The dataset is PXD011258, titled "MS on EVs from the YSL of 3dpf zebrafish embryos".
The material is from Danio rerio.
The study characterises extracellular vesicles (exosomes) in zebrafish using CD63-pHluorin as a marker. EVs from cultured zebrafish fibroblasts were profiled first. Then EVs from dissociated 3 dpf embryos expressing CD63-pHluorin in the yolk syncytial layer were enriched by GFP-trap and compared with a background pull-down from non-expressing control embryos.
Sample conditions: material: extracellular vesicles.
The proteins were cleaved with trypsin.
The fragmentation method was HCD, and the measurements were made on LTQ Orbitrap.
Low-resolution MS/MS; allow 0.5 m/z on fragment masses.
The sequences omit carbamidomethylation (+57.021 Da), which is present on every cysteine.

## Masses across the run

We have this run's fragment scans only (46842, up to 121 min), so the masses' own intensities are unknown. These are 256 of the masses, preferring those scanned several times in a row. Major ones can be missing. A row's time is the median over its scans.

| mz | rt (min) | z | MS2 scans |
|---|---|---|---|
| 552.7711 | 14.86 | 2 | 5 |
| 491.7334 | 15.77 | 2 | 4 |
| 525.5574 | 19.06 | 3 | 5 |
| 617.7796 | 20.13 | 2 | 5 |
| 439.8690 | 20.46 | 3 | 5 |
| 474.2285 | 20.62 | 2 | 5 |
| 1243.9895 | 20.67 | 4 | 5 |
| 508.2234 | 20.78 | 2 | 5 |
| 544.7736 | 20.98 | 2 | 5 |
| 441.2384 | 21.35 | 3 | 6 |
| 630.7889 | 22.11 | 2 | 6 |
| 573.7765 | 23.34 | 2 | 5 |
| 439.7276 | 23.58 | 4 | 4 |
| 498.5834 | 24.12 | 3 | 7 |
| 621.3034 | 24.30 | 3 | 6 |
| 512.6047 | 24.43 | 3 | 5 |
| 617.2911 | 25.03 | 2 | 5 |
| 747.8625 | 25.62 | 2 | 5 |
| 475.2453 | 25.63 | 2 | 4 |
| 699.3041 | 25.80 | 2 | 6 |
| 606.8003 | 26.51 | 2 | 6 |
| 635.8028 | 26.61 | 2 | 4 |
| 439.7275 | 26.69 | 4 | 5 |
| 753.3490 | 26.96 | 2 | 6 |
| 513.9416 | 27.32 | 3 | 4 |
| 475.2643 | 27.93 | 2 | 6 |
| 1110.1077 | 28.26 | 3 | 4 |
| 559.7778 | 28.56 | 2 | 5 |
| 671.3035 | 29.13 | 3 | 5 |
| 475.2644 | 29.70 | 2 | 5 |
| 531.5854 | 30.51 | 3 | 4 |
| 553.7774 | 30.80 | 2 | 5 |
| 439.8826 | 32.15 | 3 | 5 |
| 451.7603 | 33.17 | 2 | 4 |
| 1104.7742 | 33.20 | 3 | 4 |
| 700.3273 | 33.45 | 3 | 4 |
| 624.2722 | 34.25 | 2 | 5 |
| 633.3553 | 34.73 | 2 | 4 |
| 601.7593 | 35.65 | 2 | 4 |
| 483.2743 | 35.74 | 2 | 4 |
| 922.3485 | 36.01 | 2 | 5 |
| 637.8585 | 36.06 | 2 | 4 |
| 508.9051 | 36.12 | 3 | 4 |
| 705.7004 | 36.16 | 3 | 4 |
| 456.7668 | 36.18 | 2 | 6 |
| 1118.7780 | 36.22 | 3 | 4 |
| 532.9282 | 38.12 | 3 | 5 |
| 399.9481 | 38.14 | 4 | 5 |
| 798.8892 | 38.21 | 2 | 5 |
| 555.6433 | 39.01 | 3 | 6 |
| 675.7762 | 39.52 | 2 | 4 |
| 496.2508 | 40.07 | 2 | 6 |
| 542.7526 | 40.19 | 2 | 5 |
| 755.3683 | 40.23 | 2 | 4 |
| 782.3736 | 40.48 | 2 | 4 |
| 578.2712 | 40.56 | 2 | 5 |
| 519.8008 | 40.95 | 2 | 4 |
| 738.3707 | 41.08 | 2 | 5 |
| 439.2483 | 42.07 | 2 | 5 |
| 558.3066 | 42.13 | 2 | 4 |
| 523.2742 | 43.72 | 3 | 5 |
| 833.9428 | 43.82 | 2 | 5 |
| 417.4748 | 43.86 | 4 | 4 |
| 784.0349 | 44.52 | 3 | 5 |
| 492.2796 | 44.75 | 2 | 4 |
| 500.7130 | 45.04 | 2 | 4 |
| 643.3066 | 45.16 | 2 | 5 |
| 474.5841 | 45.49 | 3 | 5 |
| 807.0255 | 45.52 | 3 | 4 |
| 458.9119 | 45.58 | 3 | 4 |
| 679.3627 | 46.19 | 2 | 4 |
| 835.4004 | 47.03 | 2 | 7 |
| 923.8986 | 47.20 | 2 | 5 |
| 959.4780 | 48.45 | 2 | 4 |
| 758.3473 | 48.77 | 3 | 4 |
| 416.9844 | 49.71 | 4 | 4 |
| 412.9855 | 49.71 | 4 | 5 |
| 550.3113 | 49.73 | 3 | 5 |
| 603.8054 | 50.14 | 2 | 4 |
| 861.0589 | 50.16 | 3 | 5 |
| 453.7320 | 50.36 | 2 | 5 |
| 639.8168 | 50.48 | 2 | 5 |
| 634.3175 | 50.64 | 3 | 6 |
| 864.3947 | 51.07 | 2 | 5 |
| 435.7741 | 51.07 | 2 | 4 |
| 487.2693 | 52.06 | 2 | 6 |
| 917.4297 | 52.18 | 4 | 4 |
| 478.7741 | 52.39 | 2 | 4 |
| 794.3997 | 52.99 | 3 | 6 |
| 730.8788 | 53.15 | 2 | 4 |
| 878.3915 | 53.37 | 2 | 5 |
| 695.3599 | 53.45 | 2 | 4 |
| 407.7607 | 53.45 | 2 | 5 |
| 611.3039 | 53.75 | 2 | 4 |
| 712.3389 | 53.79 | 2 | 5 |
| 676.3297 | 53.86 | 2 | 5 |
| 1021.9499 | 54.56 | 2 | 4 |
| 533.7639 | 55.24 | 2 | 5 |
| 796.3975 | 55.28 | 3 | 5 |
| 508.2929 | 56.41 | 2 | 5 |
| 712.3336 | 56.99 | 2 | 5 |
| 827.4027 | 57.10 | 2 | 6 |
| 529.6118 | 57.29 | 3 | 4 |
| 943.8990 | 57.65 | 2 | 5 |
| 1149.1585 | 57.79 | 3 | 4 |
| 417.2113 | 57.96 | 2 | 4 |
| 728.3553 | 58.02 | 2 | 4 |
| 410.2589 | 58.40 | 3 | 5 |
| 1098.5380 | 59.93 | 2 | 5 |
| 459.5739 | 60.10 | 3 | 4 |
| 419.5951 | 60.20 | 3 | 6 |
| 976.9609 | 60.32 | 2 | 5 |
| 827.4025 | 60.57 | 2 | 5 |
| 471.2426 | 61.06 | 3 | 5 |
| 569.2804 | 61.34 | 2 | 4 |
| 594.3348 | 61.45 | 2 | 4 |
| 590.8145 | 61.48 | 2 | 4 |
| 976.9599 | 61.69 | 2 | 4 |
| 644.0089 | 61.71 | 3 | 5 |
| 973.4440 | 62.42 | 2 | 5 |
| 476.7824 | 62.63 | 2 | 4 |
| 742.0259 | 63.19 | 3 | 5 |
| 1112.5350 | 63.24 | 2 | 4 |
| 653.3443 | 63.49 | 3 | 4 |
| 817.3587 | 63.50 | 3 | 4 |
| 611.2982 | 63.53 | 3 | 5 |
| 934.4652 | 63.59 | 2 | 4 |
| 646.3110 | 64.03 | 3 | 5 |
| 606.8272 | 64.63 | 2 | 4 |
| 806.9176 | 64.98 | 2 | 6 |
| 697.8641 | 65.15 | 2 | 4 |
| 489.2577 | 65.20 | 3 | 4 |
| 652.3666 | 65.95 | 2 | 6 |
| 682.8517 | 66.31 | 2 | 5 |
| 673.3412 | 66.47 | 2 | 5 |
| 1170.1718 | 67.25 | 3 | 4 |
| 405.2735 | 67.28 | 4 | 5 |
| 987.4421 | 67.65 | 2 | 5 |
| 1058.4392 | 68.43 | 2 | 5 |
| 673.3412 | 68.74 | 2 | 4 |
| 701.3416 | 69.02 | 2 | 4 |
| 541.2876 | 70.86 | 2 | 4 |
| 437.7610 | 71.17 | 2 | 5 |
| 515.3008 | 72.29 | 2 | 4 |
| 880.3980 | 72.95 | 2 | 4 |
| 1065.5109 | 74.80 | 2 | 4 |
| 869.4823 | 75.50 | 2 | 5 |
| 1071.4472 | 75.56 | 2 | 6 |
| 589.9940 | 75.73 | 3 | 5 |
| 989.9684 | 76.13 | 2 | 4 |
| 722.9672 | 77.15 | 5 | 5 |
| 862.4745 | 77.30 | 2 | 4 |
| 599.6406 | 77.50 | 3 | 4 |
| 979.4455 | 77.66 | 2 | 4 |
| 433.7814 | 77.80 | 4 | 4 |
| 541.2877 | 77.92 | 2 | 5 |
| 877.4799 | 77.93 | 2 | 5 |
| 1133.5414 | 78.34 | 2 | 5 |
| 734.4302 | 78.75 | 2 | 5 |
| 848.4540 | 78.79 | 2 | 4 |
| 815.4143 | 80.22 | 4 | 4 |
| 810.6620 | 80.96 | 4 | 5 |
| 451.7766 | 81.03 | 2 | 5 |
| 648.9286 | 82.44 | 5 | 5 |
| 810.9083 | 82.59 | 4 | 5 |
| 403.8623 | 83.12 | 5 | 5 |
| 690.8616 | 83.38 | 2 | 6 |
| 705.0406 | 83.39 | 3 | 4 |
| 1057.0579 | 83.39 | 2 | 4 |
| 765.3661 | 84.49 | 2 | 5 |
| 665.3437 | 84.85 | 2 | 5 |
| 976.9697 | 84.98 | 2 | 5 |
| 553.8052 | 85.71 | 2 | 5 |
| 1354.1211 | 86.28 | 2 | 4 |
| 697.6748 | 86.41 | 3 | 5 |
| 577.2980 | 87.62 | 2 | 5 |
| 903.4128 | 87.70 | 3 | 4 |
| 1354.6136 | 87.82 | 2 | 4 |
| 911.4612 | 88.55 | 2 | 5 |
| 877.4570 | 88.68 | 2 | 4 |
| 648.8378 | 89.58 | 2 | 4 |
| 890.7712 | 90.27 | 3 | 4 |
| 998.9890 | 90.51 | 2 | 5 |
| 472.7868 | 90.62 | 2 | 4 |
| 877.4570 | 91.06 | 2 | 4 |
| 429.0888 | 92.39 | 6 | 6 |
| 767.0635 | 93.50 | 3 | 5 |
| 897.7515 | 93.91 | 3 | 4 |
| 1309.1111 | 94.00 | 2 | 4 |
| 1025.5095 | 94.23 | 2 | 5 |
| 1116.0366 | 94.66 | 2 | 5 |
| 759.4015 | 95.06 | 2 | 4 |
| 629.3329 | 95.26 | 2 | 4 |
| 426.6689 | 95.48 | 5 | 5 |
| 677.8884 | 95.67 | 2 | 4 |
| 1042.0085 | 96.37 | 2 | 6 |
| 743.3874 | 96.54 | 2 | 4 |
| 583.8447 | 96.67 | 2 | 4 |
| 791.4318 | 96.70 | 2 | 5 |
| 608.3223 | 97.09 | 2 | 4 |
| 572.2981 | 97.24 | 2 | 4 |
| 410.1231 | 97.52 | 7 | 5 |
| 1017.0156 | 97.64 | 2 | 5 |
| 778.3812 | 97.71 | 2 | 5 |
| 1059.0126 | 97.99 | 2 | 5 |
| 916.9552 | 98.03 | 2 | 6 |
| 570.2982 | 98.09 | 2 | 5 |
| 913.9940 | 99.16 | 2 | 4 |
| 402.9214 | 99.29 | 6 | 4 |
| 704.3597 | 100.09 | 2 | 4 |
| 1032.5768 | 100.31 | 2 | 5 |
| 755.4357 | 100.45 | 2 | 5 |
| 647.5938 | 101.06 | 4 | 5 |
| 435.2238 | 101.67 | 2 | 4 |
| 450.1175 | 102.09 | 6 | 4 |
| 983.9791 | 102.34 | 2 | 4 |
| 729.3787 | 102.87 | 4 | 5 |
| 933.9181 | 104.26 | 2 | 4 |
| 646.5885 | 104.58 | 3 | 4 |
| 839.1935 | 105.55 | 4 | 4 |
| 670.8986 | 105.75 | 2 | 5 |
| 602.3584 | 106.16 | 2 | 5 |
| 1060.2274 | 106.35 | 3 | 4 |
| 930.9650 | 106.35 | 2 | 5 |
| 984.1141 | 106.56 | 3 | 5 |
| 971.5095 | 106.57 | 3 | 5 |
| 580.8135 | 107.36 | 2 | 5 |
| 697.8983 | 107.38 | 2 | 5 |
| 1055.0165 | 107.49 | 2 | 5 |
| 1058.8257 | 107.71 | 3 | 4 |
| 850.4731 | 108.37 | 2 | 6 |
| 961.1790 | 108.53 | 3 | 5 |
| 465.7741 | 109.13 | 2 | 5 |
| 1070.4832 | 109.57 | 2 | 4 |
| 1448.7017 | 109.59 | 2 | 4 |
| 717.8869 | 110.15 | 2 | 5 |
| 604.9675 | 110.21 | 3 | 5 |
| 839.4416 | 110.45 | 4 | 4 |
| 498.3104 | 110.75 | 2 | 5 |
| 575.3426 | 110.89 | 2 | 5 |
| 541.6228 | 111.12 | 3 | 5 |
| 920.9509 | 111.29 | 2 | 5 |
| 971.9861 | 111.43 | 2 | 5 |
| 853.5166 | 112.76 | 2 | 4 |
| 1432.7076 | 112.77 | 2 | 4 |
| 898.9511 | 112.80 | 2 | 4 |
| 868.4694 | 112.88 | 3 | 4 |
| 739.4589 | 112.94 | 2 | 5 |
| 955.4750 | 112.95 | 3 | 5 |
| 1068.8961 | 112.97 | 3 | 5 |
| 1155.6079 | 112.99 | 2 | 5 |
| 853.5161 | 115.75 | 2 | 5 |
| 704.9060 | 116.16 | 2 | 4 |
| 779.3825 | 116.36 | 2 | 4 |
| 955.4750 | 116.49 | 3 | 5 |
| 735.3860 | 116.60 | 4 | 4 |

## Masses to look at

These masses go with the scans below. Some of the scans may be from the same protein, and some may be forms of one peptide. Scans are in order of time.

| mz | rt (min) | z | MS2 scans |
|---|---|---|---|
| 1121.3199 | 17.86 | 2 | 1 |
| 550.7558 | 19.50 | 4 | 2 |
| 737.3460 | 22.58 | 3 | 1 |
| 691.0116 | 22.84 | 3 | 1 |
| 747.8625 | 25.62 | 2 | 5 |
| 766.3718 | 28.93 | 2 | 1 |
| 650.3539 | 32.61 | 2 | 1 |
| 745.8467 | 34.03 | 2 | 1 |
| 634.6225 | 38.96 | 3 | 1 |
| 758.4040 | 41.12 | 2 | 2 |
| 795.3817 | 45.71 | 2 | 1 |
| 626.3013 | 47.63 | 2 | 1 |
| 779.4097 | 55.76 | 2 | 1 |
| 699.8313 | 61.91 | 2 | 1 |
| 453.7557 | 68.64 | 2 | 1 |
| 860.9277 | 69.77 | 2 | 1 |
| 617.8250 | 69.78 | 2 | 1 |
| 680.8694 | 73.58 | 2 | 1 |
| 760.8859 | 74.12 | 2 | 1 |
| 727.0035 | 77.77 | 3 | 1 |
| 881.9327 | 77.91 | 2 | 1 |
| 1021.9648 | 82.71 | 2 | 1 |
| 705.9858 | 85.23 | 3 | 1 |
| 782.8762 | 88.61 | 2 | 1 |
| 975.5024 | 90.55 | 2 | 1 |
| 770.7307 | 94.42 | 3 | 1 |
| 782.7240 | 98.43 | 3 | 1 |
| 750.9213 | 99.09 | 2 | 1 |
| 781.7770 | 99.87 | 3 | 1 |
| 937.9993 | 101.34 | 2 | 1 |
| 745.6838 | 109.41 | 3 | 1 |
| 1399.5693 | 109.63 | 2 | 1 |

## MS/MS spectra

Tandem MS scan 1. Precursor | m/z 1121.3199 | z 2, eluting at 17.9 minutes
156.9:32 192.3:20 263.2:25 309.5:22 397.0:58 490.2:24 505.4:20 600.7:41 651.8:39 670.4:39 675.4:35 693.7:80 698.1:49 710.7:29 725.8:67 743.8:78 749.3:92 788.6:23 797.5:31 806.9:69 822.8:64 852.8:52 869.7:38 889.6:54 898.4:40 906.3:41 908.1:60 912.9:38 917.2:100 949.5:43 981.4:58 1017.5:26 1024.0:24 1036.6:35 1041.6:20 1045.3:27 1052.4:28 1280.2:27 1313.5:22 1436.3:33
Peak assignments: -
Best match: none found

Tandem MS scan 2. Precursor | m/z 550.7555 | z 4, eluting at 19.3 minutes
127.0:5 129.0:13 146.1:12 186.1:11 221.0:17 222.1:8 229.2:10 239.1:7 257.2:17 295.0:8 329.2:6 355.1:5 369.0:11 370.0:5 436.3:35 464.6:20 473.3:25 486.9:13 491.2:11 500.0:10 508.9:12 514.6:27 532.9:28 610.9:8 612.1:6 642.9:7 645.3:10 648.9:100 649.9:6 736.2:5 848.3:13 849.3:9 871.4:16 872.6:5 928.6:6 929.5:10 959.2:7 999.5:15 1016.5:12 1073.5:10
Peak assignments:
| m/z | ion |
|---|---|
| 473.3 | y4 |
| 645.3 | y6 +GD |
| 871.4 | y8 +PE |
| 436.3 | y8(2+) |
| 999.5 | y10 +AG |
| 648.9 | y19(3+) |
| 129.0 | b2 +AG |
| 257.2 | b3 +Q |
| 239.1 | b3-18 |
| 229.2 | a3 |
| 872.6 | y8 13C |
Best match: AGQP[Oxidation]GYRGDEGPAGPEGDKGP[Oxidation]R
Certainty: doubtful
Runners-up: AGQPGYRGDEGP[Oxidation]AGPEGDKGP[Oxidation]R (doubtful); AGQP[Oxidation]GYRGDEGPAGP[Oxidation]EGDKGPR (doubtful)

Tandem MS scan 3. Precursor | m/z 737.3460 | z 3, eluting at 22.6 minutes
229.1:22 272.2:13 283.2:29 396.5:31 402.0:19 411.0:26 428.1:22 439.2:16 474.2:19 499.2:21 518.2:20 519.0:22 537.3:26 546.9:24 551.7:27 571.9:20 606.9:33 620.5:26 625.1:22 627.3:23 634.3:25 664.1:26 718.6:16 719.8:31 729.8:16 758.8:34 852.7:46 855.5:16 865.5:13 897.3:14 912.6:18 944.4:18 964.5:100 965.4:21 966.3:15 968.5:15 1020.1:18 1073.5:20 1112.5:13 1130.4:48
Peak assignments:
| m/z | ion |
|---|---|
| 272.2 | y2 +PR |
| 229.1 | y4(2+) +KG |
| 855.5 | y8 |
| 912.6 | y9 +G |
| 634.3 | y13(2+) |
| 719.8 | y15(2+) +GD |
| 396.5 | b4 |
| 944.4 | b9 |
| 1073.5 | b10 +E |
| 537.3 | b10(2+) |
| 1130.4 | b11 +G |
| 1112.5 | b11-18 |
Best match: [Acetyl]-AGQPGYRGDEGPAGPEGDKGPR
Certainty: leaning

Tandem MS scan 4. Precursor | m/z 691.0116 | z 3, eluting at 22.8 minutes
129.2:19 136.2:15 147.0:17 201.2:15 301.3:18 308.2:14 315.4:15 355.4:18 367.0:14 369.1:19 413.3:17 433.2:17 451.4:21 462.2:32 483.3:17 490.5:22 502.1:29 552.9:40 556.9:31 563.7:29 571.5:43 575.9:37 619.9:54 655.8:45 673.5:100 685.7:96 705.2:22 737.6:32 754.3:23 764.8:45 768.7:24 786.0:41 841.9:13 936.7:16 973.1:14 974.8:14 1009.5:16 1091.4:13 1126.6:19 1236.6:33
Peak assignments: -
Best match: no confident match

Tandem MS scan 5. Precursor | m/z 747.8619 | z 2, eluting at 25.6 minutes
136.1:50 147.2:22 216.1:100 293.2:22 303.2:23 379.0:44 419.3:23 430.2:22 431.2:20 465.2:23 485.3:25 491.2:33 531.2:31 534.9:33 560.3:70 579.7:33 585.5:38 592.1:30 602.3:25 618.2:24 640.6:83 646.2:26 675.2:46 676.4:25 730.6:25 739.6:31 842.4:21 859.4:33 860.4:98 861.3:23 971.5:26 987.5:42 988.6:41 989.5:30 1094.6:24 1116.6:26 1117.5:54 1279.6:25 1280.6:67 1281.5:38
Peak assignments: -
Best match: no confident match

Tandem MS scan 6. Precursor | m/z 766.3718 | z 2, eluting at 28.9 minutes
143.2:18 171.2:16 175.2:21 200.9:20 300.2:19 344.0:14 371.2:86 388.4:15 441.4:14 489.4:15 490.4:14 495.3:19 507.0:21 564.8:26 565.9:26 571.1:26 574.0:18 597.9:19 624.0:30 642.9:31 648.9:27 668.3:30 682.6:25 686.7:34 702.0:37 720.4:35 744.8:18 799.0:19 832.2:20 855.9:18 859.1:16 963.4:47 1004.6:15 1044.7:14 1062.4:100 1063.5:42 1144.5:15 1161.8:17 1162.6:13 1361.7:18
Peak assignments:
| m/z | ion |
|---|---|
| 175.2 | y1 +R |
| 720.4 | y6 |
| 963.4 | y8 +NE |
| 1062.4 | y9 +V |
| 1361.7 | y12 +EAV |
| 171.2 | b2 +AV |
| 300.2 | b3 +E |
| 371.2 | b4 +A |
| 1144.5 | y10-17 |
| 143.2 | a2 |
| 1063.5 | y9 13C |
Best match: AVEAVVNEQSSENR
Certainty: confident

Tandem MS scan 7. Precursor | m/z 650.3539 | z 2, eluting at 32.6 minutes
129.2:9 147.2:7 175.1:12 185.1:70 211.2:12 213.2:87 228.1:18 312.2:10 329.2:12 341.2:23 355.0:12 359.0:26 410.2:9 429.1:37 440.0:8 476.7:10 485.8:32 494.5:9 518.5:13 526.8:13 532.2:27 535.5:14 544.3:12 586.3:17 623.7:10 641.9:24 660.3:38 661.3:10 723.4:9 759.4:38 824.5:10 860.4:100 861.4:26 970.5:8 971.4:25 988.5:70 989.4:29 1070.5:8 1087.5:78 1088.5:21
Peak assignments:
| m/z | ion |
|---|---|
| 175.1 | y1 +R |
| 532.2 | y4 +NQD |
| 660.3 | y5 +Q |
| 759.4 | y6 +V |
| 860.4 | y7 +T |
| 988.5 | y8 +Q |
| 1087.5 | y9 +V |
| 544.3 | y9(2+) |
| 213.2 | b2 +VI |
| 312.2 | b3 +V |
| 970.5 | y8-18 |
| 971.4 | y8-17 |
| 485.8 | y8-18(2+) |
| 1070.5 | y9-17 |
| 185.1 | a2 |
| 661.3 | y5 13C |
| 861.4 | y7 13C |
| 989.4 | y8 13C |
| 1088.5 | y9 13C |
Best match: VIVQTVQNQDR
Certainty: confident

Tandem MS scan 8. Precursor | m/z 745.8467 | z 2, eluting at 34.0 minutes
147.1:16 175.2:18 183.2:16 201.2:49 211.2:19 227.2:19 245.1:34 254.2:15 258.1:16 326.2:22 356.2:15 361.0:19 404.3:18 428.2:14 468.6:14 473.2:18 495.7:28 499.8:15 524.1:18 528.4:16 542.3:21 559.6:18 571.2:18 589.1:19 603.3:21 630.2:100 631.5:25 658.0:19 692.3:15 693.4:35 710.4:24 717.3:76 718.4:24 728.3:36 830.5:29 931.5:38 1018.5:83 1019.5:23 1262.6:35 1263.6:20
Peak assignments:
| m/z | ion |
|---|---|
| 147.1 | y1 +K |
| 404.3 | y3 +EQ |
| 630.2 | y5 +PE |
| 717.3 | y6 +S |
| 830.5 | y7 +L |
| 931.5 | y8 +T |
| 1018.5 | y9 +S |
| 1262.6 | y11 +DE |
| 473.2 | b4 |
| 258.1 | y2-17 |
| 211.2 | b2-18 |
| 326.2 | b3-18 |
| 542.3 | b5-18 |
| 201.2 | a2 |
| 718.4 | y6 13C |
| 1019.5 | y9 13C |
| 1263.6 | y11 13C |
Best match: EVDESTLSPEEQK
Certainty: confident

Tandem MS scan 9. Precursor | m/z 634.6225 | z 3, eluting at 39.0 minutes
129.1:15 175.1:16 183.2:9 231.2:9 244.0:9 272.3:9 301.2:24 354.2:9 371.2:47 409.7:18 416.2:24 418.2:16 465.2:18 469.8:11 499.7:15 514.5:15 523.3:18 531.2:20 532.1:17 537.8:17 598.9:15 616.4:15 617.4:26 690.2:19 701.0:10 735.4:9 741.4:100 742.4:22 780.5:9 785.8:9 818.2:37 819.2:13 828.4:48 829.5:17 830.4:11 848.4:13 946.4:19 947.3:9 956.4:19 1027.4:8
Peak assignments:
| m/z | ion |
|---|---|
| 175.1 | y1 +R |
| 531.2 | y4 +DIQ |
| 741.4 | y6 +PI |
| 371.2 | y6(2+) |
| 828.4 | y7 +S |
| 956.4 | y8 +Q |
| 301.2 | b2 +YH |
| 690.2 | b6 |
| 818.2 | b7 +Q |
| 409.7 | b7(2+) |
| 946.4 | b8 +Q |
| 537.8 | b9(2+) +Q |
| 469.8 | y8-18(2+) |
| 416.2 | b3 or y3 |
| 742.4 | y6 13C |
| 819.2 | b7 13C |
| 829.5 | y7 13C |
| 947.3 | b8 13C |
Best match: YHDCGGQQQSPIDIQR
Certainty: confident

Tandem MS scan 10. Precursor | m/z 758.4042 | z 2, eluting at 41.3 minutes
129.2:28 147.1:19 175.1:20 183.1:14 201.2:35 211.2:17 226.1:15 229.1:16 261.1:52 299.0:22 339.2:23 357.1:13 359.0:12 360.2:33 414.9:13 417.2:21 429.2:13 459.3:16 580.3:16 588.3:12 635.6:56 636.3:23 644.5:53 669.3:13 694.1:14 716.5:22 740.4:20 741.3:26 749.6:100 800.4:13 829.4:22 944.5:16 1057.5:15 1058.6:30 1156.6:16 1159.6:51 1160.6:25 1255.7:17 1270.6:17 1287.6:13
Peak assignments:
| m/z | ion |
|---|---|
| 147.1 | y1 +K |
| 261.1 | y2 +N |
| 360.2 | y3 +V |
| 459.3 | y4 +V |
| 588.3 | y5 +E |
| 716.5 | y6 +K |
| 359.0 | y6(2+) |
| 829.4 | y7 +L |
| 944.5 | y8 +D |
| 1058.6 | y9 +N |
| 1159.6 | y10 +T |
| 580.3 | y10(2+) |
| 1287.6 | y11 +Q |
| 644.5 | y11(2+) |
| 694.1 | y12(2+) +V |
| 229.1 | b2 +EV |
| 357.1 | b3 +Q |
| 800.4 | b7 |
| 1057.5 | b9 +KE |
| 1156.6 | b10 +V |
| 1255.7 | b11 +V |
| 129.2 | y1-18 |
| 1270.6 | y11-17 |
| 211.2 | b2-18 |
| 339.2 | b3-18 |
| 669.3 | b6-18 |
| 201.2 | a2 |
| 749.6 | parent-18(2+) |
| 1160.6 | y10 13C |
Best match: EVQTNDLKEVVNK
Certainty: confident

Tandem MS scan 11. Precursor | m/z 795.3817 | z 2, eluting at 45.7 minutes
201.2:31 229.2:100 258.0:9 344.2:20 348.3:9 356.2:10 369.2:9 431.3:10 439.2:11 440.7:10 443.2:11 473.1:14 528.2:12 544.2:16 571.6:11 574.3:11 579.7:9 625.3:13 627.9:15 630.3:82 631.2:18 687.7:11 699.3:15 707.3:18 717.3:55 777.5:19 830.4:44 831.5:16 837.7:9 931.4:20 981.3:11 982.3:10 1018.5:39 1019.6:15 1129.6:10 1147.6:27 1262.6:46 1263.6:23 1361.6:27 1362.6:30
Compared with scan 8, this peptide measures about 99.07 Da heavier. Shared peaks include that scan's y5, y6, y7, y8, y9 and y11.
Peak assignments:
| m/z | ion |
|---|---|
| 630.3 | y5 |
| 717.3 | y6 +S |
| 830.4 | y7 +L |
| 931.4 | y8 +T |
| 1018.5 | y9 +S |
| 1147.6 | y10 +E |
| 574.3 | y10(2+) |
| 1262.6 | y11 +D |
| 1361.6 | y12 +V |
| 229.2 | b2 +VE |
| 443.2 | b4 +VD |
| 699.3 | y6-18 |
| 1129.6 | y10-18 |
| 201.2 | a2 |
| 544.2 | a5 |
| 631.2 | y5 13C |
| 831.5 | y7 13C |
| 1019.6 | y9 13C |
| 1263.6 | y11 13C |
Best match: VEVDESTLSPEEQK
Certainty: confident

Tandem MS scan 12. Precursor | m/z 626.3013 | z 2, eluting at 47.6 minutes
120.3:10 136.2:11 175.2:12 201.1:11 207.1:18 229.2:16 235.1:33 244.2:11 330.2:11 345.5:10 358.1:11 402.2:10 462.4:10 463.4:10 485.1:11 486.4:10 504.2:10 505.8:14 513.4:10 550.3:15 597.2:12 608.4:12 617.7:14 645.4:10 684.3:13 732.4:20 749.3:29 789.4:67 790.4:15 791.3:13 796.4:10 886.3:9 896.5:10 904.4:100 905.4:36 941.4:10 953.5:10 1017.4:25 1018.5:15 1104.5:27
Peak assignments:
| m/z | ion |
|---|---|
| 175.2 | y1 +R |
| 402.2 | y3 +QV |
| 645.4 | y5 +NE |
| 732.4 | y6 +S |
| 789.4 | y7 +G |
| 904.4 | y8 +D |
| 1017.4 | y9 +I |
| 1104.5 | y10 +S |
| 235.1 | b2 +FS |
| 330.2 | b3-18 |
| 207.1 | a2 |
| 790.4 | y7 13C |
| 905.4 | y8 13C |
| 1018.5 | y9 13C |
Best match: FSIDGSNEQVR
Certainty: confident

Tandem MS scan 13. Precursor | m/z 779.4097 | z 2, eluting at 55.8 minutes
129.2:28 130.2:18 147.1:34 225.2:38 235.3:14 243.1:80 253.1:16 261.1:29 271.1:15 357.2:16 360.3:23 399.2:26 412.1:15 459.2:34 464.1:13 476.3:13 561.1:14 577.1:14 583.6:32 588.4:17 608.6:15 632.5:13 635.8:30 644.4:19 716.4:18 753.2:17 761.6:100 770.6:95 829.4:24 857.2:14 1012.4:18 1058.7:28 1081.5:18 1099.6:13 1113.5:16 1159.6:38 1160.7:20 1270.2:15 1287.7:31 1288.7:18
Against scan 10, the neutral mass is about 42.01 Da heavier. Shared peaks include that scan's y4, y5, y6, y7, y9, y10, y11 and y11(2+). Shifted by that mass: that scan's b2 to 271.1, b3 to 399.2, b9 to 1099.6.
Peak assignments:
| m/z | ion |
|---|---|
| 147.1 | y1 +K |
| 261.1 | y2 +N |
| 360.3 | y3 +V |
| 459.2 | y4 +V |
| 588.4 | y5 +E |
| 716.4 | y6 +K |
| 829.4 | y7 +L |
| 1058.7 | y9 +ND |
| 1159.6 | y10 +T |
| 1287.7 | y11 +Q |
| 644.4 | y11(2+) |
| 271.1 | b2 +[Acetyl]-EV |
| 399.2 | b3 +Q |
| 1099.6 | b9 |
| 253.1 | b2-18 |
| 1081.5 | b9-18 |
| 243.1 | a2 |
| 770.6 | parent-18(2+) |
| 1160.7 | y10 13C |
| 1288.7 | y11 13C |
Best match: [Acetyl]-EVQTNDLKEVVNK
Certainty: leaning

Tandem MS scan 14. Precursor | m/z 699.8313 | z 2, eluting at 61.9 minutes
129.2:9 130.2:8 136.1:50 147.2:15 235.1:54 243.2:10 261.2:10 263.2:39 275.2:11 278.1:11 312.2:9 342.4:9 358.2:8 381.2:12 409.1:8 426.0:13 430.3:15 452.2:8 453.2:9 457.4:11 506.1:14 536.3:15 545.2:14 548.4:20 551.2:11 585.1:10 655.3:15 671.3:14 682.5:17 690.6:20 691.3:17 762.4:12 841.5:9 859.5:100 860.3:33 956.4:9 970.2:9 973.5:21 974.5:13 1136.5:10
Peak assignments:
| m/z | ion |
|---|---|
| 147.2 | y1 +K |
| 275.2 | y2 +Q |
| 548.4 | y5 +SDA |
| 762.4 | y7 +TL |
| 859.5 | y8 +P |
| 430.3 | y8(2+) |
| 973.5 | y9 +N |
| 1136.5 | y10 +Y |
| 263.2 | b2 +DF |
| 841.5 | y8-18 |
| 235.1 | a2 |
| 136.1 | imm(Y) |
| 860.3 | y8 13C |
| 974.5 | y9 13C |
Best match: DFYNPTLSDAQK
Certainty: confident

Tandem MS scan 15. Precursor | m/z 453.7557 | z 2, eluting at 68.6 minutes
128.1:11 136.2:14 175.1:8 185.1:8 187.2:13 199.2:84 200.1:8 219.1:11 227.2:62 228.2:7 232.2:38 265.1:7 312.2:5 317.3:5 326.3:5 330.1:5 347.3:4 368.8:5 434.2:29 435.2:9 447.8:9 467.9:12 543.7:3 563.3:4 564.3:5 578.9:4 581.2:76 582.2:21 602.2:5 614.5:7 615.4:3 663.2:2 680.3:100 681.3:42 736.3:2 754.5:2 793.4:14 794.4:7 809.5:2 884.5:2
Peak assignments:
| m/z | ion |
|---|---|
| 175.1 | y1 +R |
| 232.2 | y2 +G |
| 347.3 | y3 +D |
| 434.2 | y4 +S |
| 581.2 | y5 +F |
| 680.3 | y6 +V |
| 793.4 | y7 +L |
| 227.2 | b2 +LL |
| 326.3 | b3 +V |
| 330.1 | y3-17 |
| 563.3 | y5-18 |
| 564.3 | y5-17 |
| 663.2 | y6-17 |
| 199.2 | a2 |
| 435.2 | y4 13C |
| 582.2 | y5 13C |
| 681.3 | y6 13C |
| 794.4 | y7 13C |
Best match: LLVFSDGR
Certainty: confident

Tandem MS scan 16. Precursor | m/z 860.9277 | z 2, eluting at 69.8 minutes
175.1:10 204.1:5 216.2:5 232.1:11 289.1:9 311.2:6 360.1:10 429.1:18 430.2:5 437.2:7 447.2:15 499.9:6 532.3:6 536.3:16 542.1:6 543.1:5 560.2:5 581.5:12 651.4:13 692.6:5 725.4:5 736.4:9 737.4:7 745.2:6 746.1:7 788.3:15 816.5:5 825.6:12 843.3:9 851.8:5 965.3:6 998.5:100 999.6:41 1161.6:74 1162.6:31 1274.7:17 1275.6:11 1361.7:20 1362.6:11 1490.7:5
Peak assignments:
| m/z | ion |
|---|---|
| 175.1 | y1 +R |
| 437.2 | y3 +YV |
| 536.3 | y4 +V |
| 651.4 | y5 +D |
| 788.3 | y6 +H |
| 998.5 | y8 +PL |
| 499.9 | y8(2+) |
| 1161.6 | y9 +Y |
| 581.5 | y9(2+) |
| 1274.7 | y10 +I |
| 1361.7 | y11 +S |
| 745.2 | y12(2+) +Q |
| 825.6 | y13(2+) +C |
| 232.1 | b2 +AC |
| 360.1 | b3 +Q |
| 447.2 | b4 +S |
| 560.2 | b5 +I |
| 736.4 | y12-18(2+) |
| 816.5 | y13-18(2+) |
| 429.1 | b4-18 |
| 542.1 | b5-18 |
| 204.1 | a2 |
| 532.3 | a5 |
| 851.8 | parent-18(2+) |
| 999.6 | y8 13C |
| 1162.6 | y9 13C |
| 1275.6 | y10 13C |
| 1362.6 | y11 13C |
Best match: ACQSIYPLHDVYVR
Certainty: confident

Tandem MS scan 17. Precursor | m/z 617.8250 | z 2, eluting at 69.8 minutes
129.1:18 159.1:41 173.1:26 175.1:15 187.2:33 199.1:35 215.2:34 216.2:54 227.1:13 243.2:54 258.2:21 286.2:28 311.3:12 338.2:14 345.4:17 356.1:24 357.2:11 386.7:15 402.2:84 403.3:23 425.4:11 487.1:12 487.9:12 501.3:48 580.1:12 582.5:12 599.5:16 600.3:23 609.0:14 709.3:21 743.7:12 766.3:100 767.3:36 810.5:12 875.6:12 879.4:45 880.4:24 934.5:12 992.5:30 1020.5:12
Peak assignments:
| m/z | ion |
|---|---|
| 175.1 | y1 +R |
| 709.3 | y6 |
| 766.3 | y7 +G |
| 879.4 | y8 +L |
| 992.5 | y9 +L |
| 243.2 | b2 +EL |
| 356.1 | b3 +L |
| 215.2 | a2 |
| 338.2 | b3-18 or y2 |
| 609.0 | parent-18(2+) |
| 767.3 | y7 13C |
Best match: ELLLGGADQYR
Certainty: confident

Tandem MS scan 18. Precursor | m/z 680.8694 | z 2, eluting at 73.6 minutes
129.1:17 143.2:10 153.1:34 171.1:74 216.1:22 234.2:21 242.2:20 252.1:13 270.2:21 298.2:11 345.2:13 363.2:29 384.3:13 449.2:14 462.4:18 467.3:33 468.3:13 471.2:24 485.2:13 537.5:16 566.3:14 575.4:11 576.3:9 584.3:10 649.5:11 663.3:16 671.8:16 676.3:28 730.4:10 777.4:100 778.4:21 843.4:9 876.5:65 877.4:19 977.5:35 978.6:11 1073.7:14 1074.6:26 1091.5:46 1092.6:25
Peak assignments:
| m/z | ion |
|---|---|
| 234.2 | y2 +SK |
| 363.2 | y3 +E |
| 462.4 | y4 +V |
| 575.4 | y5 +L |
| 676.3 | y6 +T |
| 777.4 | y7 +T |
| 876.5 | y8 +V |
| 977.5 | y9 +T |
| 1091.5 | y10 +N |
| 171.1 | b2 +[Acetyl]-AG |
| 270.2 | b3 +V |
| 384.3 | b4 +N |
| 485.2 | b5 +T |
| 584.3 | b6 +V |
| 129.1 | y1-18 |
| 216.1 | y2-18 |
| 345.2 | y3-18 |
| 1073.7 | y10-18 |
| 1074.6 | y10-17 |
| 537.5 | y10-18(2+) |
| 153.1 | b2-18 |
| 252.1 | b3-18 |
| 467.3 | b5-18 |
| 566.3 | b6-18 |
| 143.2 | a2 |
| 242.2 | a3 |
| 671.8 | parent-18(2+) |
| 468.3 | b5-18 13C |
| 778.4 | y7 13C |
| 877.4 | y8 13C |
| 978.6 | y9 13C |
| 1092.6 | y10 13C |
Best match: [Acetyl]-AGVNTVTTLVESK
Certainty: fairly confident

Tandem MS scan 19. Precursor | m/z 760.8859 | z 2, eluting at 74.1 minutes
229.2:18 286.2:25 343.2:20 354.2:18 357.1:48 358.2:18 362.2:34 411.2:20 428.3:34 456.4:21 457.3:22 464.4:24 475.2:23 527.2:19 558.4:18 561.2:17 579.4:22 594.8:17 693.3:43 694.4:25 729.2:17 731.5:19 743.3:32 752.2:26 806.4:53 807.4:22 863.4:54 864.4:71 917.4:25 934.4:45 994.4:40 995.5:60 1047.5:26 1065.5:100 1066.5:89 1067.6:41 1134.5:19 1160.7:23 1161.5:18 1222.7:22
Peak assignments:
| m/z | ion |
|---|---|
| 693.3 | y7 |
| 806.4 | y8 +I |
| 863.4 | y9 +G |
| 994.4 | y10 +M |
| 1065.5 | y11 +A |
| 357.1 | b4 |
| 456.4 | b5 +V |
| 527.2 | b6 +A |
| 1047.5 | y11-18 |
| 752.2 | parent-18(2+) |
| 694.4 | y7 13C |
| 807.4 | y8 13C |
Best match: ADIGVAMGITGSDVSK
Certainty: fairly confident

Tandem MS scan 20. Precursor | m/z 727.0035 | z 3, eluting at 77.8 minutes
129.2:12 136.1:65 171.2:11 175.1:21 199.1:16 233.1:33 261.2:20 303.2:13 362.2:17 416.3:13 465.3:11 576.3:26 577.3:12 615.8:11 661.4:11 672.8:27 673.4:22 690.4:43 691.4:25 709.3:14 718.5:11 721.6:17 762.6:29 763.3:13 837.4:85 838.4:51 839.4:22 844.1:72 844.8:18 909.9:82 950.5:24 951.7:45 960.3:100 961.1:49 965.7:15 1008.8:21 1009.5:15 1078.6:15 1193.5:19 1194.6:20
Peak assignments:
| m/z | ion |
|---|---|
| 175.1 | y1 +R |
| 303.2 | y2 +Q |
| 416.3 | y3 +I |
| 576.3 | y4 +C |
| 690.4 | y5 +N |
| 837.4 | y6 +F |
| 950.5 | y7 +I |
| 1078.6 | y8 +Q |
| 1193.5 | y9 +D |
| 661.4 | y10(2+) +K |
| 762.6 | y12(2+) +SD |
| 844.1 | y13(2+) +Y |
| 909.9 | y14(2+) +M |
| 960.3 | y15(2+) +T |
| 1008.8 | y16(2+) +P |
| 672.8 | y16(3+) |
| 261.2 | b2 +YP |
| 362.2 | b3 +T |
| 233.1 | a2 |
| 465.3 | a4 |
| 136.1 | imm(Y) |
| 577.3 | y4 13C |
| 691.4 | y5 13C |
| 838.4 | y6 13C |
Best match: YPTMYSDKDQIFNCIQR
Certainty: confident

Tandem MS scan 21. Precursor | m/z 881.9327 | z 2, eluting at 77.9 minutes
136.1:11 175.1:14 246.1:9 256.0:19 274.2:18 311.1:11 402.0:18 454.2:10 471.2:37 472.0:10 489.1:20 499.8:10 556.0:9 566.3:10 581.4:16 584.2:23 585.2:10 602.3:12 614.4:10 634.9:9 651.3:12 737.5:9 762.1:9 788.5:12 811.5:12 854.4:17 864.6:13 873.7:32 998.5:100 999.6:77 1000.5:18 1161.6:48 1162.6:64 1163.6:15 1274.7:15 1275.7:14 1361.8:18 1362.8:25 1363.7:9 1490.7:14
Compared with scan 16, this peptide measures about 42.01 Da heavier. The peaks in common include that scan's y5, y6, y8, y8(2+), y9, y9(2+), y10 and y11. Moved by the same mass: that scan's b4 to 489.1, b5 to 602.3.
Peak assignments:
| m/z | ion |
|---|---|
| 175.1 | y1 +R |
| 651.3 | y5 |
| 788.5 | y6 +H |
| 998.5 | y8 +PL |
| 499.8 | y8(2+) |
| 1161.6 | y9 +Y |
| 581.4 | y9(2+) |
| 1274.7 | y10 +I |
| 1361.8 | y11 +S |
| 489.1 | b4 |
| 602.3 | b5 +I |
| 614.4 | b10(2+) |
| 256.0 | b2-18 |
| 471.2 | b4-18 |
| 584.2 | b5-18 |
| 246.1 | a2 |
| 274.2 | y2 or b2 |
| 136.1 | imm(Y) |
| 472.0 | b4-18 13C |
| 999.6 | y8 13C |
| 1275.7 | y10 13C |
Best match: [Acetyl]-ACQSIYPLHDVYVR
Certainty: fairly confident

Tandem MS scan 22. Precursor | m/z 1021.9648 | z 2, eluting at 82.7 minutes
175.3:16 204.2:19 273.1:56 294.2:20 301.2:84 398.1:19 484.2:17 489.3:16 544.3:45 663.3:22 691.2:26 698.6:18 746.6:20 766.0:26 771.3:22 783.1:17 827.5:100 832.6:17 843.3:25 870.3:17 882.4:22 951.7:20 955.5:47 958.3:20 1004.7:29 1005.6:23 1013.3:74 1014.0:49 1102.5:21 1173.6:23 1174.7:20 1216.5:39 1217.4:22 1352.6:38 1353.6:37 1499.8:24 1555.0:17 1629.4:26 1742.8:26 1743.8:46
Peak assignments: -
Best match: unknown

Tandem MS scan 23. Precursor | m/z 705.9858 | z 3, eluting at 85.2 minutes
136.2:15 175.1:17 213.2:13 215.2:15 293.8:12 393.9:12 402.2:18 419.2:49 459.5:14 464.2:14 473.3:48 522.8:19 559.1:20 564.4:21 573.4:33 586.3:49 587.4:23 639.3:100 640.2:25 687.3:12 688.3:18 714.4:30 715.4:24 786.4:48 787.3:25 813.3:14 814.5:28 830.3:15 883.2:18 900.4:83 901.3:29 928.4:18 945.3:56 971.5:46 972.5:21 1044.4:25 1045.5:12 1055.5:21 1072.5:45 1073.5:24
Peak assignments:
| m/z | ion |
|---|---|
| 175.1 | y1 +R |
| 419.2 | y3 +PF |
| 639.3 | y5 +GY |
| 786.4 | y6 +F |
| 393.9 | y6(2+) |
| 900.4 | y7 +N |
| 971.5 | y8 +A |
| 1072.5 | y9 +T |
| 586.3 | y10(2+) +V |
| 830.3 | b7 |
| 945.3 | b8 +D |
| 473.3 | b8(2+) |
| 1044.4 | b9 +V |
| 522.8 | b9(2+) |
| 573.4 | b10(2+) +T |
| 402.2 | y3-17 |
| 1055.5 | y9-17 |
| 813.3 | b7-17 |
| 928.4 | b8-17 |
| 564.4 | b10-18(2+) or y4-18 |
| 136.2 | imm(Y) |
| 640.2 | y5 13C |
| 787.3 | y6 13C |
| 901.3 | y7 13C |
| 972.5 | y8 13C |
| 1045.5 | b9 13C |
| 1073.5 | y9 13C |
Best match: CPDKDDVDVTANFGYPFR
Certainty: confident

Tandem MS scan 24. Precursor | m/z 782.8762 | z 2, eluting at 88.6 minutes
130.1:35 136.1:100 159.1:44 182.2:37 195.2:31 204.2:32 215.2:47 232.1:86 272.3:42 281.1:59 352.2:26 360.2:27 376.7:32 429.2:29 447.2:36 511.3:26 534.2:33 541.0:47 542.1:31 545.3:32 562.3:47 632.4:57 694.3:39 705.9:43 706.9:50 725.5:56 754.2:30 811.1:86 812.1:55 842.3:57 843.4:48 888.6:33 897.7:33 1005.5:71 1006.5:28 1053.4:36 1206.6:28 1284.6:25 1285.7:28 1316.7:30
Compared with scan 16, this peptide measures about 156.10 Da lighter. The peaks in common include scan 16's b2, b3 and b4. Moved by the same mass: that scan's y3 to 281.1 (y2 here), y6 to 632.4 (y5 here), y8 to 842.3 (y7 here), y9 to 1005.5 (y8 here).
Peak assignments:
| m/z | ion |
|---|---|
| 281.1 | y2 +YV |
| 632.4 | y5 +HDV |
| 842.3 | y7 +PL |
| 1005.5 | y8 +Y |
| 232.1 | b2 +AC |
| 360.2 | b3 +Q |
| 447.2 | b4 +S |
| 1284.6 | b11 |
| 1316.7 | y11-17 |
| 429.2 | b4-18 |
| 204.2 | a2 |
| 136.1 | imm(Y) |
| 1006.5 | y8 13C |
Best match: ACQSIYPLHDVYV
Certainty: confident

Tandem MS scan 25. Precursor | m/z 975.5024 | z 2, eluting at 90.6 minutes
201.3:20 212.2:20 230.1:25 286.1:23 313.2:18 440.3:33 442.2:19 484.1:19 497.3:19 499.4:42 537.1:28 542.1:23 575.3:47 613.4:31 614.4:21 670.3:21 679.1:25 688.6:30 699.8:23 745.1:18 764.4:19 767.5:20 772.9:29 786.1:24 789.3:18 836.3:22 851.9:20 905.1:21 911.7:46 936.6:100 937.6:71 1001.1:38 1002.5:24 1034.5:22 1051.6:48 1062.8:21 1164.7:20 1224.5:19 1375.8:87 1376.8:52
Peak assignments:
| m/z | ion |
|---|---|
| 499.4 | y4 |
| 613.4 | y5 +N |
| 936.6 | y8 +PLL |
| 1051.6 | y9 +D |
| 1164.7 | y10 +L |
| 1375.8 | y12 +PN |
| 688.6 | y12(2+) |
| 230.1 | b3 +ASA |
| 575.3 | b6 +ETD |
| 786.1 | b8 +PN |
| 1224.5 | b12 |
| 1034.5 | y9-17 |
| 212.2 | b3-18 |
| 442.2 | b5-18 |
| 937.6 | y8 13C |
| 1376.8 | y12 13C |
Best match: ASAETDPNLDPLLNPNIR
Certainty: fairly confident

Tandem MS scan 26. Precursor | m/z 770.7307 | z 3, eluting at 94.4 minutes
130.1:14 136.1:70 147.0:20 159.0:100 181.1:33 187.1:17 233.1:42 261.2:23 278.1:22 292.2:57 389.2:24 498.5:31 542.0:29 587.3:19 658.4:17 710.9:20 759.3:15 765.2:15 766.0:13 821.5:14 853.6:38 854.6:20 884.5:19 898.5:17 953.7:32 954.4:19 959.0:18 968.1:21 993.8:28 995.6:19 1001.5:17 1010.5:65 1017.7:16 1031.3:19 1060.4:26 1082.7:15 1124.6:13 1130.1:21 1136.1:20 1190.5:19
Peak assignments:
| m/z | ion |
|---|---|
| 147.0 | y1 +K |
| 278.1 | y2 +M |
| 898.5 | y8 |
| 995.6 | y9 +P |
| 498.5 | y9(2+) |
| 542.0 | y10(2+) +S |
| 853.6 | y15(2+) |
| 953.7 | y17(2+) +SI |
| 1010.5 | y18(2+) +L |
| 292.2 | b2 +YQ |
| 658.4 | b11(2+) |
| 130.1 | y1-17 |
| 261.2 | y2-17 |
| 587.3 | b5-18 |
| 959.0 | b17-17(2+) or b17-18(2+) |
| 1082.7 | b19(2+) or y10 |
| 136.1 | imm(Y) |
Best match: YQLSIHELEDSPTGHLLVMK
Certainty: fairly confident

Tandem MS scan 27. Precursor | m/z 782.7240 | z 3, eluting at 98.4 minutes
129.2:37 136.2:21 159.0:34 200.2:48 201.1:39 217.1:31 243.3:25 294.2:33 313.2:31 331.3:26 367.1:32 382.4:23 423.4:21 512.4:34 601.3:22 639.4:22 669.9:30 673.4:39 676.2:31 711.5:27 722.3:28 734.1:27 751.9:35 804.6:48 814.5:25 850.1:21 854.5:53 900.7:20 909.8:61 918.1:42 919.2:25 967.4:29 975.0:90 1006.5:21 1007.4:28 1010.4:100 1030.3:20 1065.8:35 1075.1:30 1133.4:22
Peak assignments:
| m/z | ion |
|---|---|
| 294.2 | y2 +FK |
| 423.4 | y3 +E |
| 1006.5 | y9 |
| 804.6 | y14(2+) |
| 918.1 | y16(2+) +QV |
| 975.0 | y17(2+) +L |
| 1010.4 | y18(2+) +A |
| 200.2 | b3 +AGA |
| 512.4 | b6 +QAL |
| 711.5 | a8 |
| 129.2 | b2 or y1-18 |
Best match: AGAQALQVFESHTGCLGPVEFK
Certainty: fairly confident

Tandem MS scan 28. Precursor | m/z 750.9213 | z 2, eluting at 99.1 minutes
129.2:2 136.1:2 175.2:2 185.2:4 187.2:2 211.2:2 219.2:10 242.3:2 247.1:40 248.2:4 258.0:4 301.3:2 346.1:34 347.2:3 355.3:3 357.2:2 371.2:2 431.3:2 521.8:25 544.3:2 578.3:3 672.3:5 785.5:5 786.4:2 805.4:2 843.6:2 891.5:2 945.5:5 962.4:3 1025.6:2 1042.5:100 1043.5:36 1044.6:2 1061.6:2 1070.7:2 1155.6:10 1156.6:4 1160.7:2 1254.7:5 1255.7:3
Peak assignments:
| m/z | ion |
|---|---|
| 175.2 | y1 +R |
| 544.3 | y4 +QIQ |
| 672.3 | y5 +Q |
| 785.5 | y6 +I |
| 945.5 | y7 +C |
| 1042.5 | y8 +P |
| 521.8 | y8(2+) |
| 1155.6 | y9 +I |
| 578.3 | y9(2+) |
| 1254.7 | y10 +V |
| 247.1 | b2 +VF |
| 346.1 | b3 +V |
| 1025.6 | y8-17 |
| 219.2 | a2 |
| 431.3 | a4 |
| 786.4 | y6 13C |
| 1043.5 | y8 13C |
| 1156.6 | y9 13C |
| 1255.7 | y10 13C |
Best match: VFVIPCIQQIQR
Certainty: confident

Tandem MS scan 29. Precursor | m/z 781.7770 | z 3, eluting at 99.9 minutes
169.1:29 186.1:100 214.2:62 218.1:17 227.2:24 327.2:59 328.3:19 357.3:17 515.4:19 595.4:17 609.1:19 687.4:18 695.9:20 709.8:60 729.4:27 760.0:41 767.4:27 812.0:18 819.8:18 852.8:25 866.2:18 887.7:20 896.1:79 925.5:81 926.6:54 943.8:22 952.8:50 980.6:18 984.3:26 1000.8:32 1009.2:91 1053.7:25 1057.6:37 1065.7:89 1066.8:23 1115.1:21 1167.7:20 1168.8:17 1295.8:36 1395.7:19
Peak assignments:
| m/z | ion |
|---|---|
| 515.4 | y4 |
| 729.4 | y6 +TL |
| 925.5 | y8 +PV |
| 1053.7 | y9 +Q |
| 1167.7 | y10 +N |
| 1295.8 | y11 +Q |
| 852.8 | y15(2+) |
| 896.1 | y16(2+) +S |
| 952.8 | y17(2+) +L |
| 1009.2 | y18(2+) +L |
| 1065.7 | y19(2+) +L |
| 1115.1 | y20(2+) +V |
| 214.2 | b2 +NV |
| 327.2 | b3 +L |
| 709.8 | b13(2+) |
| 943.8 | y17-18(2+) |
| 186.1 | a2 |
| 926.6 | y8 13C |
| 1168.8 | y10 13C |
Best match: NVLLLSDGHVQNQPVTLQLVR
Certainty: confident

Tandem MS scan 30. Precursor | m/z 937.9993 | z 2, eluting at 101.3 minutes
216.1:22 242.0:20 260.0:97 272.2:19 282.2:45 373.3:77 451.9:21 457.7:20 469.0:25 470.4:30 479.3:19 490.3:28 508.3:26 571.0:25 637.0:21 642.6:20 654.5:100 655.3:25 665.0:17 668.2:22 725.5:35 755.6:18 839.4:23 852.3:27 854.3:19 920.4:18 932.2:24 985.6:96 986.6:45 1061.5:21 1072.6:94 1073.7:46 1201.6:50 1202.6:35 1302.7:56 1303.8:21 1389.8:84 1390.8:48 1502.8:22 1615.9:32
Peak assignments:
| m/z | ion |
|---|---|
| 373.3 | y3 +LLK |
| 470.4 | y4 +P |
| 654.5 | y6 +PS |
| 725.5 | y7 +A |
| 985.6 | y9 +PY |
| 1072.6 | y10 +S |
| 1201.6 | y11 +E |
| 1302.7 | y12 +T |
| 1389.8 | y13 +S |
| 1502.8 | y14 +L |
| 1615.9 | y15 +L |
| 260.0 | b2 +VC |
| 242.0 | b2-18 |
| 655.3 | y6 13C |
| 986.6 | y9 13C |
| 1073.7 | y10 13C |
| 1202.6 | y11 13C |
| 1303.8 | y12 13C |
| 1390.8 | y13 13C |
Best match: VCLLSTESPYAPSPLLK
Certainty: confident

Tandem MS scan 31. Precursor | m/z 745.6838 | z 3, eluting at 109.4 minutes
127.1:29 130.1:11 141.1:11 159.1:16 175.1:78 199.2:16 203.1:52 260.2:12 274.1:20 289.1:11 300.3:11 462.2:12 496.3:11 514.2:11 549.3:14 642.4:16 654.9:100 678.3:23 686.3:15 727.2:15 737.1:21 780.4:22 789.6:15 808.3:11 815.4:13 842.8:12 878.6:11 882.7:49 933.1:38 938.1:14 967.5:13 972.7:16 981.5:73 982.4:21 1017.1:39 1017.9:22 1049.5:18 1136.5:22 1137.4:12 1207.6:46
Peak assignments:
| m/z | ion |
|---|---|
| 260.2 | y2 +IK |
| 462.2 | y4 +DS |
| 549.3 | y5 +S |
| 686.3 | y6 +H |
| 815.4 | y7 +E |
| 1049.5 | y9 +SF |
| 1136.5 | y10 +S |
| 1207.6 | y11 +A |
| 789.6 | y14(2+) +EQL |
| 882.7 | y15(2+) +W |
| 933.1 | y16(2+) +T |
| 981.5 | y17(2+) +P |
| 654.9 | y17(3+) |
| 1017.1 | y18(2+) +A |
| 678.3 | y18(3+) |
| 203.1 | b2 +AM |
| 274.1 | b3 +A |
| 130.1 | y1-17 |
| 780.4 | y14-18(2+) |
| 972.7 | y17-18(2+) |
| 878.6 | b16-18(2+) |
| 175.1 | a2 |
| 159.1 | imm(W) |
| 1137.4 | y10 13C |
Best match: AMAPTWEQLASSFEHSDSIK
Certainty: confident

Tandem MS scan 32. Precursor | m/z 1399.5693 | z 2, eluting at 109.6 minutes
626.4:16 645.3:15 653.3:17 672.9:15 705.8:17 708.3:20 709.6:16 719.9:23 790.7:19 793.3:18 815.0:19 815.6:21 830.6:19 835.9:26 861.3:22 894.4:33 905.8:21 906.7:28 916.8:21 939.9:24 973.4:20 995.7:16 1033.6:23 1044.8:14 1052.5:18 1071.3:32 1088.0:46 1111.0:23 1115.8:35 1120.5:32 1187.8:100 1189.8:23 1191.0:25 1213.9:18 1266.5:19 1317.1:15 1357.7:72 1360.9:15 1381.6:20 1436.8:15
Peak assignments: -
Best match: no reliable match

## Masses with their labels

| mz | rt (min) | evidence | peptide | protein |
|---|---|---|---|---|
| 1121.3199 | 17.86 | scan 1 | not assigned | - |
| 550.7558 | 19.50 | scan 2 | AGQP[Oxidation]GYRGDEGPAGPEGDKGP[Oxidation]R (only a guess) | col6a1, if the peptide is right |
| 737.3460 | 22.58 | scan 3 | [Acetyl]-AGQPGYRGDEGPAGPEGDKGPR (uncertain) | col6a1, if the peptide is right |
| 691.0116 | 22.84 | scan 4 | not assigned | - |
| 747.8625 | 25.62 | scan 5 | not assigned | - |
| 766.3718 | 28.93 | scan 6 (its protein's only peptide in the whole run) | AVEAVVNEQSSENR | heatr5b (rests on one peptide) |
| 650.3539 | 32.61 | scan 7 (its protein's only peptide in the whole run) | VIVQTVQNQDR | chuk (rests on one peptide) |
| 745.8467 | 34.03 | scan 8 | EVDESTLSPEEQK | sf3b1 |
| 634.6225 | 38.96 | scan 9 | YHDCGGQQQSPIDIQR | ca6 |
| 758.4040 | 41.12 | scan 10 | EVQTNDLKEVVNK | rps3a |
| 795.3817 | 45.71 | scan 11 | VEVDESTLSPEEQK | sf3b1 |
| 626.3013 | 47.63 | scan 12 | FSIDGSNEQVR | utp20 |
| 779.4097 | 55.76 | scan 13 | [Acetyl]-EVQTNDLKEVVNK (uncertain) | rps3a, if the peptide is right |
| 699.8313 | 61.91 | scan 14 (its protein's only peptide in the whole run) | DFYNPTLSDAQK | cldnd (rests on one peptide) |
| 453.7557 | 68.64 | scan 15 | LLVFSDGR | col6a1 |
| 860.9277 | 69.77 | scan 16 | ACQSIYPLHDVYVR | rps3a |
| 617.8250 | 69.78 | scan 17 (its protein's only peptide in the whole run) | ELLLGGADQYR | myh14 (rests on one peptide) |
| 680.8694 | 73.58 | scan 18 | [Acetyl]-AGVNTVTTLVESK | rpl7a |
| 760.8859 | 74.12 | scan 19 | ADIGVAMGITGSDVSK | atp1a2a |
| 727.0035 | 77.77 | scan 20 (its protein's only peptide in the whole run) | YPTMYSDKDQIFNCIQR | mgst3b (rests on one peptide) |
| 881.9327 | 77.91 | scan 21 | [Acetyl]-ACQSIYPLHDVYVR | rps3a |
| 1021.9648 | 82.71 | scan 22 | not assigned | - |
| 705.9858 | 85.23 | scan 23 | CPDKDDVDVTANFGYPFR | sypl2a |
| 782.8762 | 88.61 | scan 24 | ACQSIYPLHDVYV | rps3a |
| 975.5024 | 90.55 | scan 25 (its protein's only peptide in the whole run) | ASAETDPNLDPLLNPNIR | zfpl1 (rests on one peptide) |
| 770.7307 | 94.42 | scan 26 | YQLSIHELEDSPTGHLLVMK | atp1a2a |
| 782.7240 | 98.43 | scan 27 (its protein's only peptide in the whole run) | AGAQALQVFESHTGCLGPVEFK | urod (rests on one peptide) |
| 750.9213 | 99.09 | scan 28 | VFVIPCIQQIQR | flot1b |
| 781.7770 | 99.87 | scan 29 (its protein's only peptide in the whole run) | NVLLLSDGHVQNQPVTLQLVR | parp4 (rests on one peptide) |
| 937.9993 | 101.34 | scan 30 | VCLLSTESPYAPSPLLK | utp20 |
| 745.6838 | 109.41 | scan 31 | AMAPTWEQLASSFEHSDSIK | txndc5 |
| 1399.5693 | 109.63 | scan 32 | not assigned | - |

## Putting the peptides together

- Scans 8 and 11: 2 peptides of Splicing factor 3B subunit 1 (sf3b1, F1QQZ1). These scans cover residues 491-504 of its 1315 residues.
- Scans 10, 16, 21 and 24: 3 peptides of Small ribosomal subunit protein eS1 (rps3a, Q6PBY1). These scans cover residues 175-187 and 200-213 of its 267 residues. Scan 13 may belong here too.
- Scans 12 and 30: 2 peptides of Small subunit processome component 20 homolog isoform X1 (utp20, A0AA54FQ89). These scans cover residues 1193-1209 and 2265-2275 of its 2794 residues.
- Scans 19 and 26: 2 peptides of Sodium/potassium-transporting ATPase subunit alpha (atp1a2a, Q9DGL5). These scans cover residues 483-502 and 722-737 of its 1017 residues.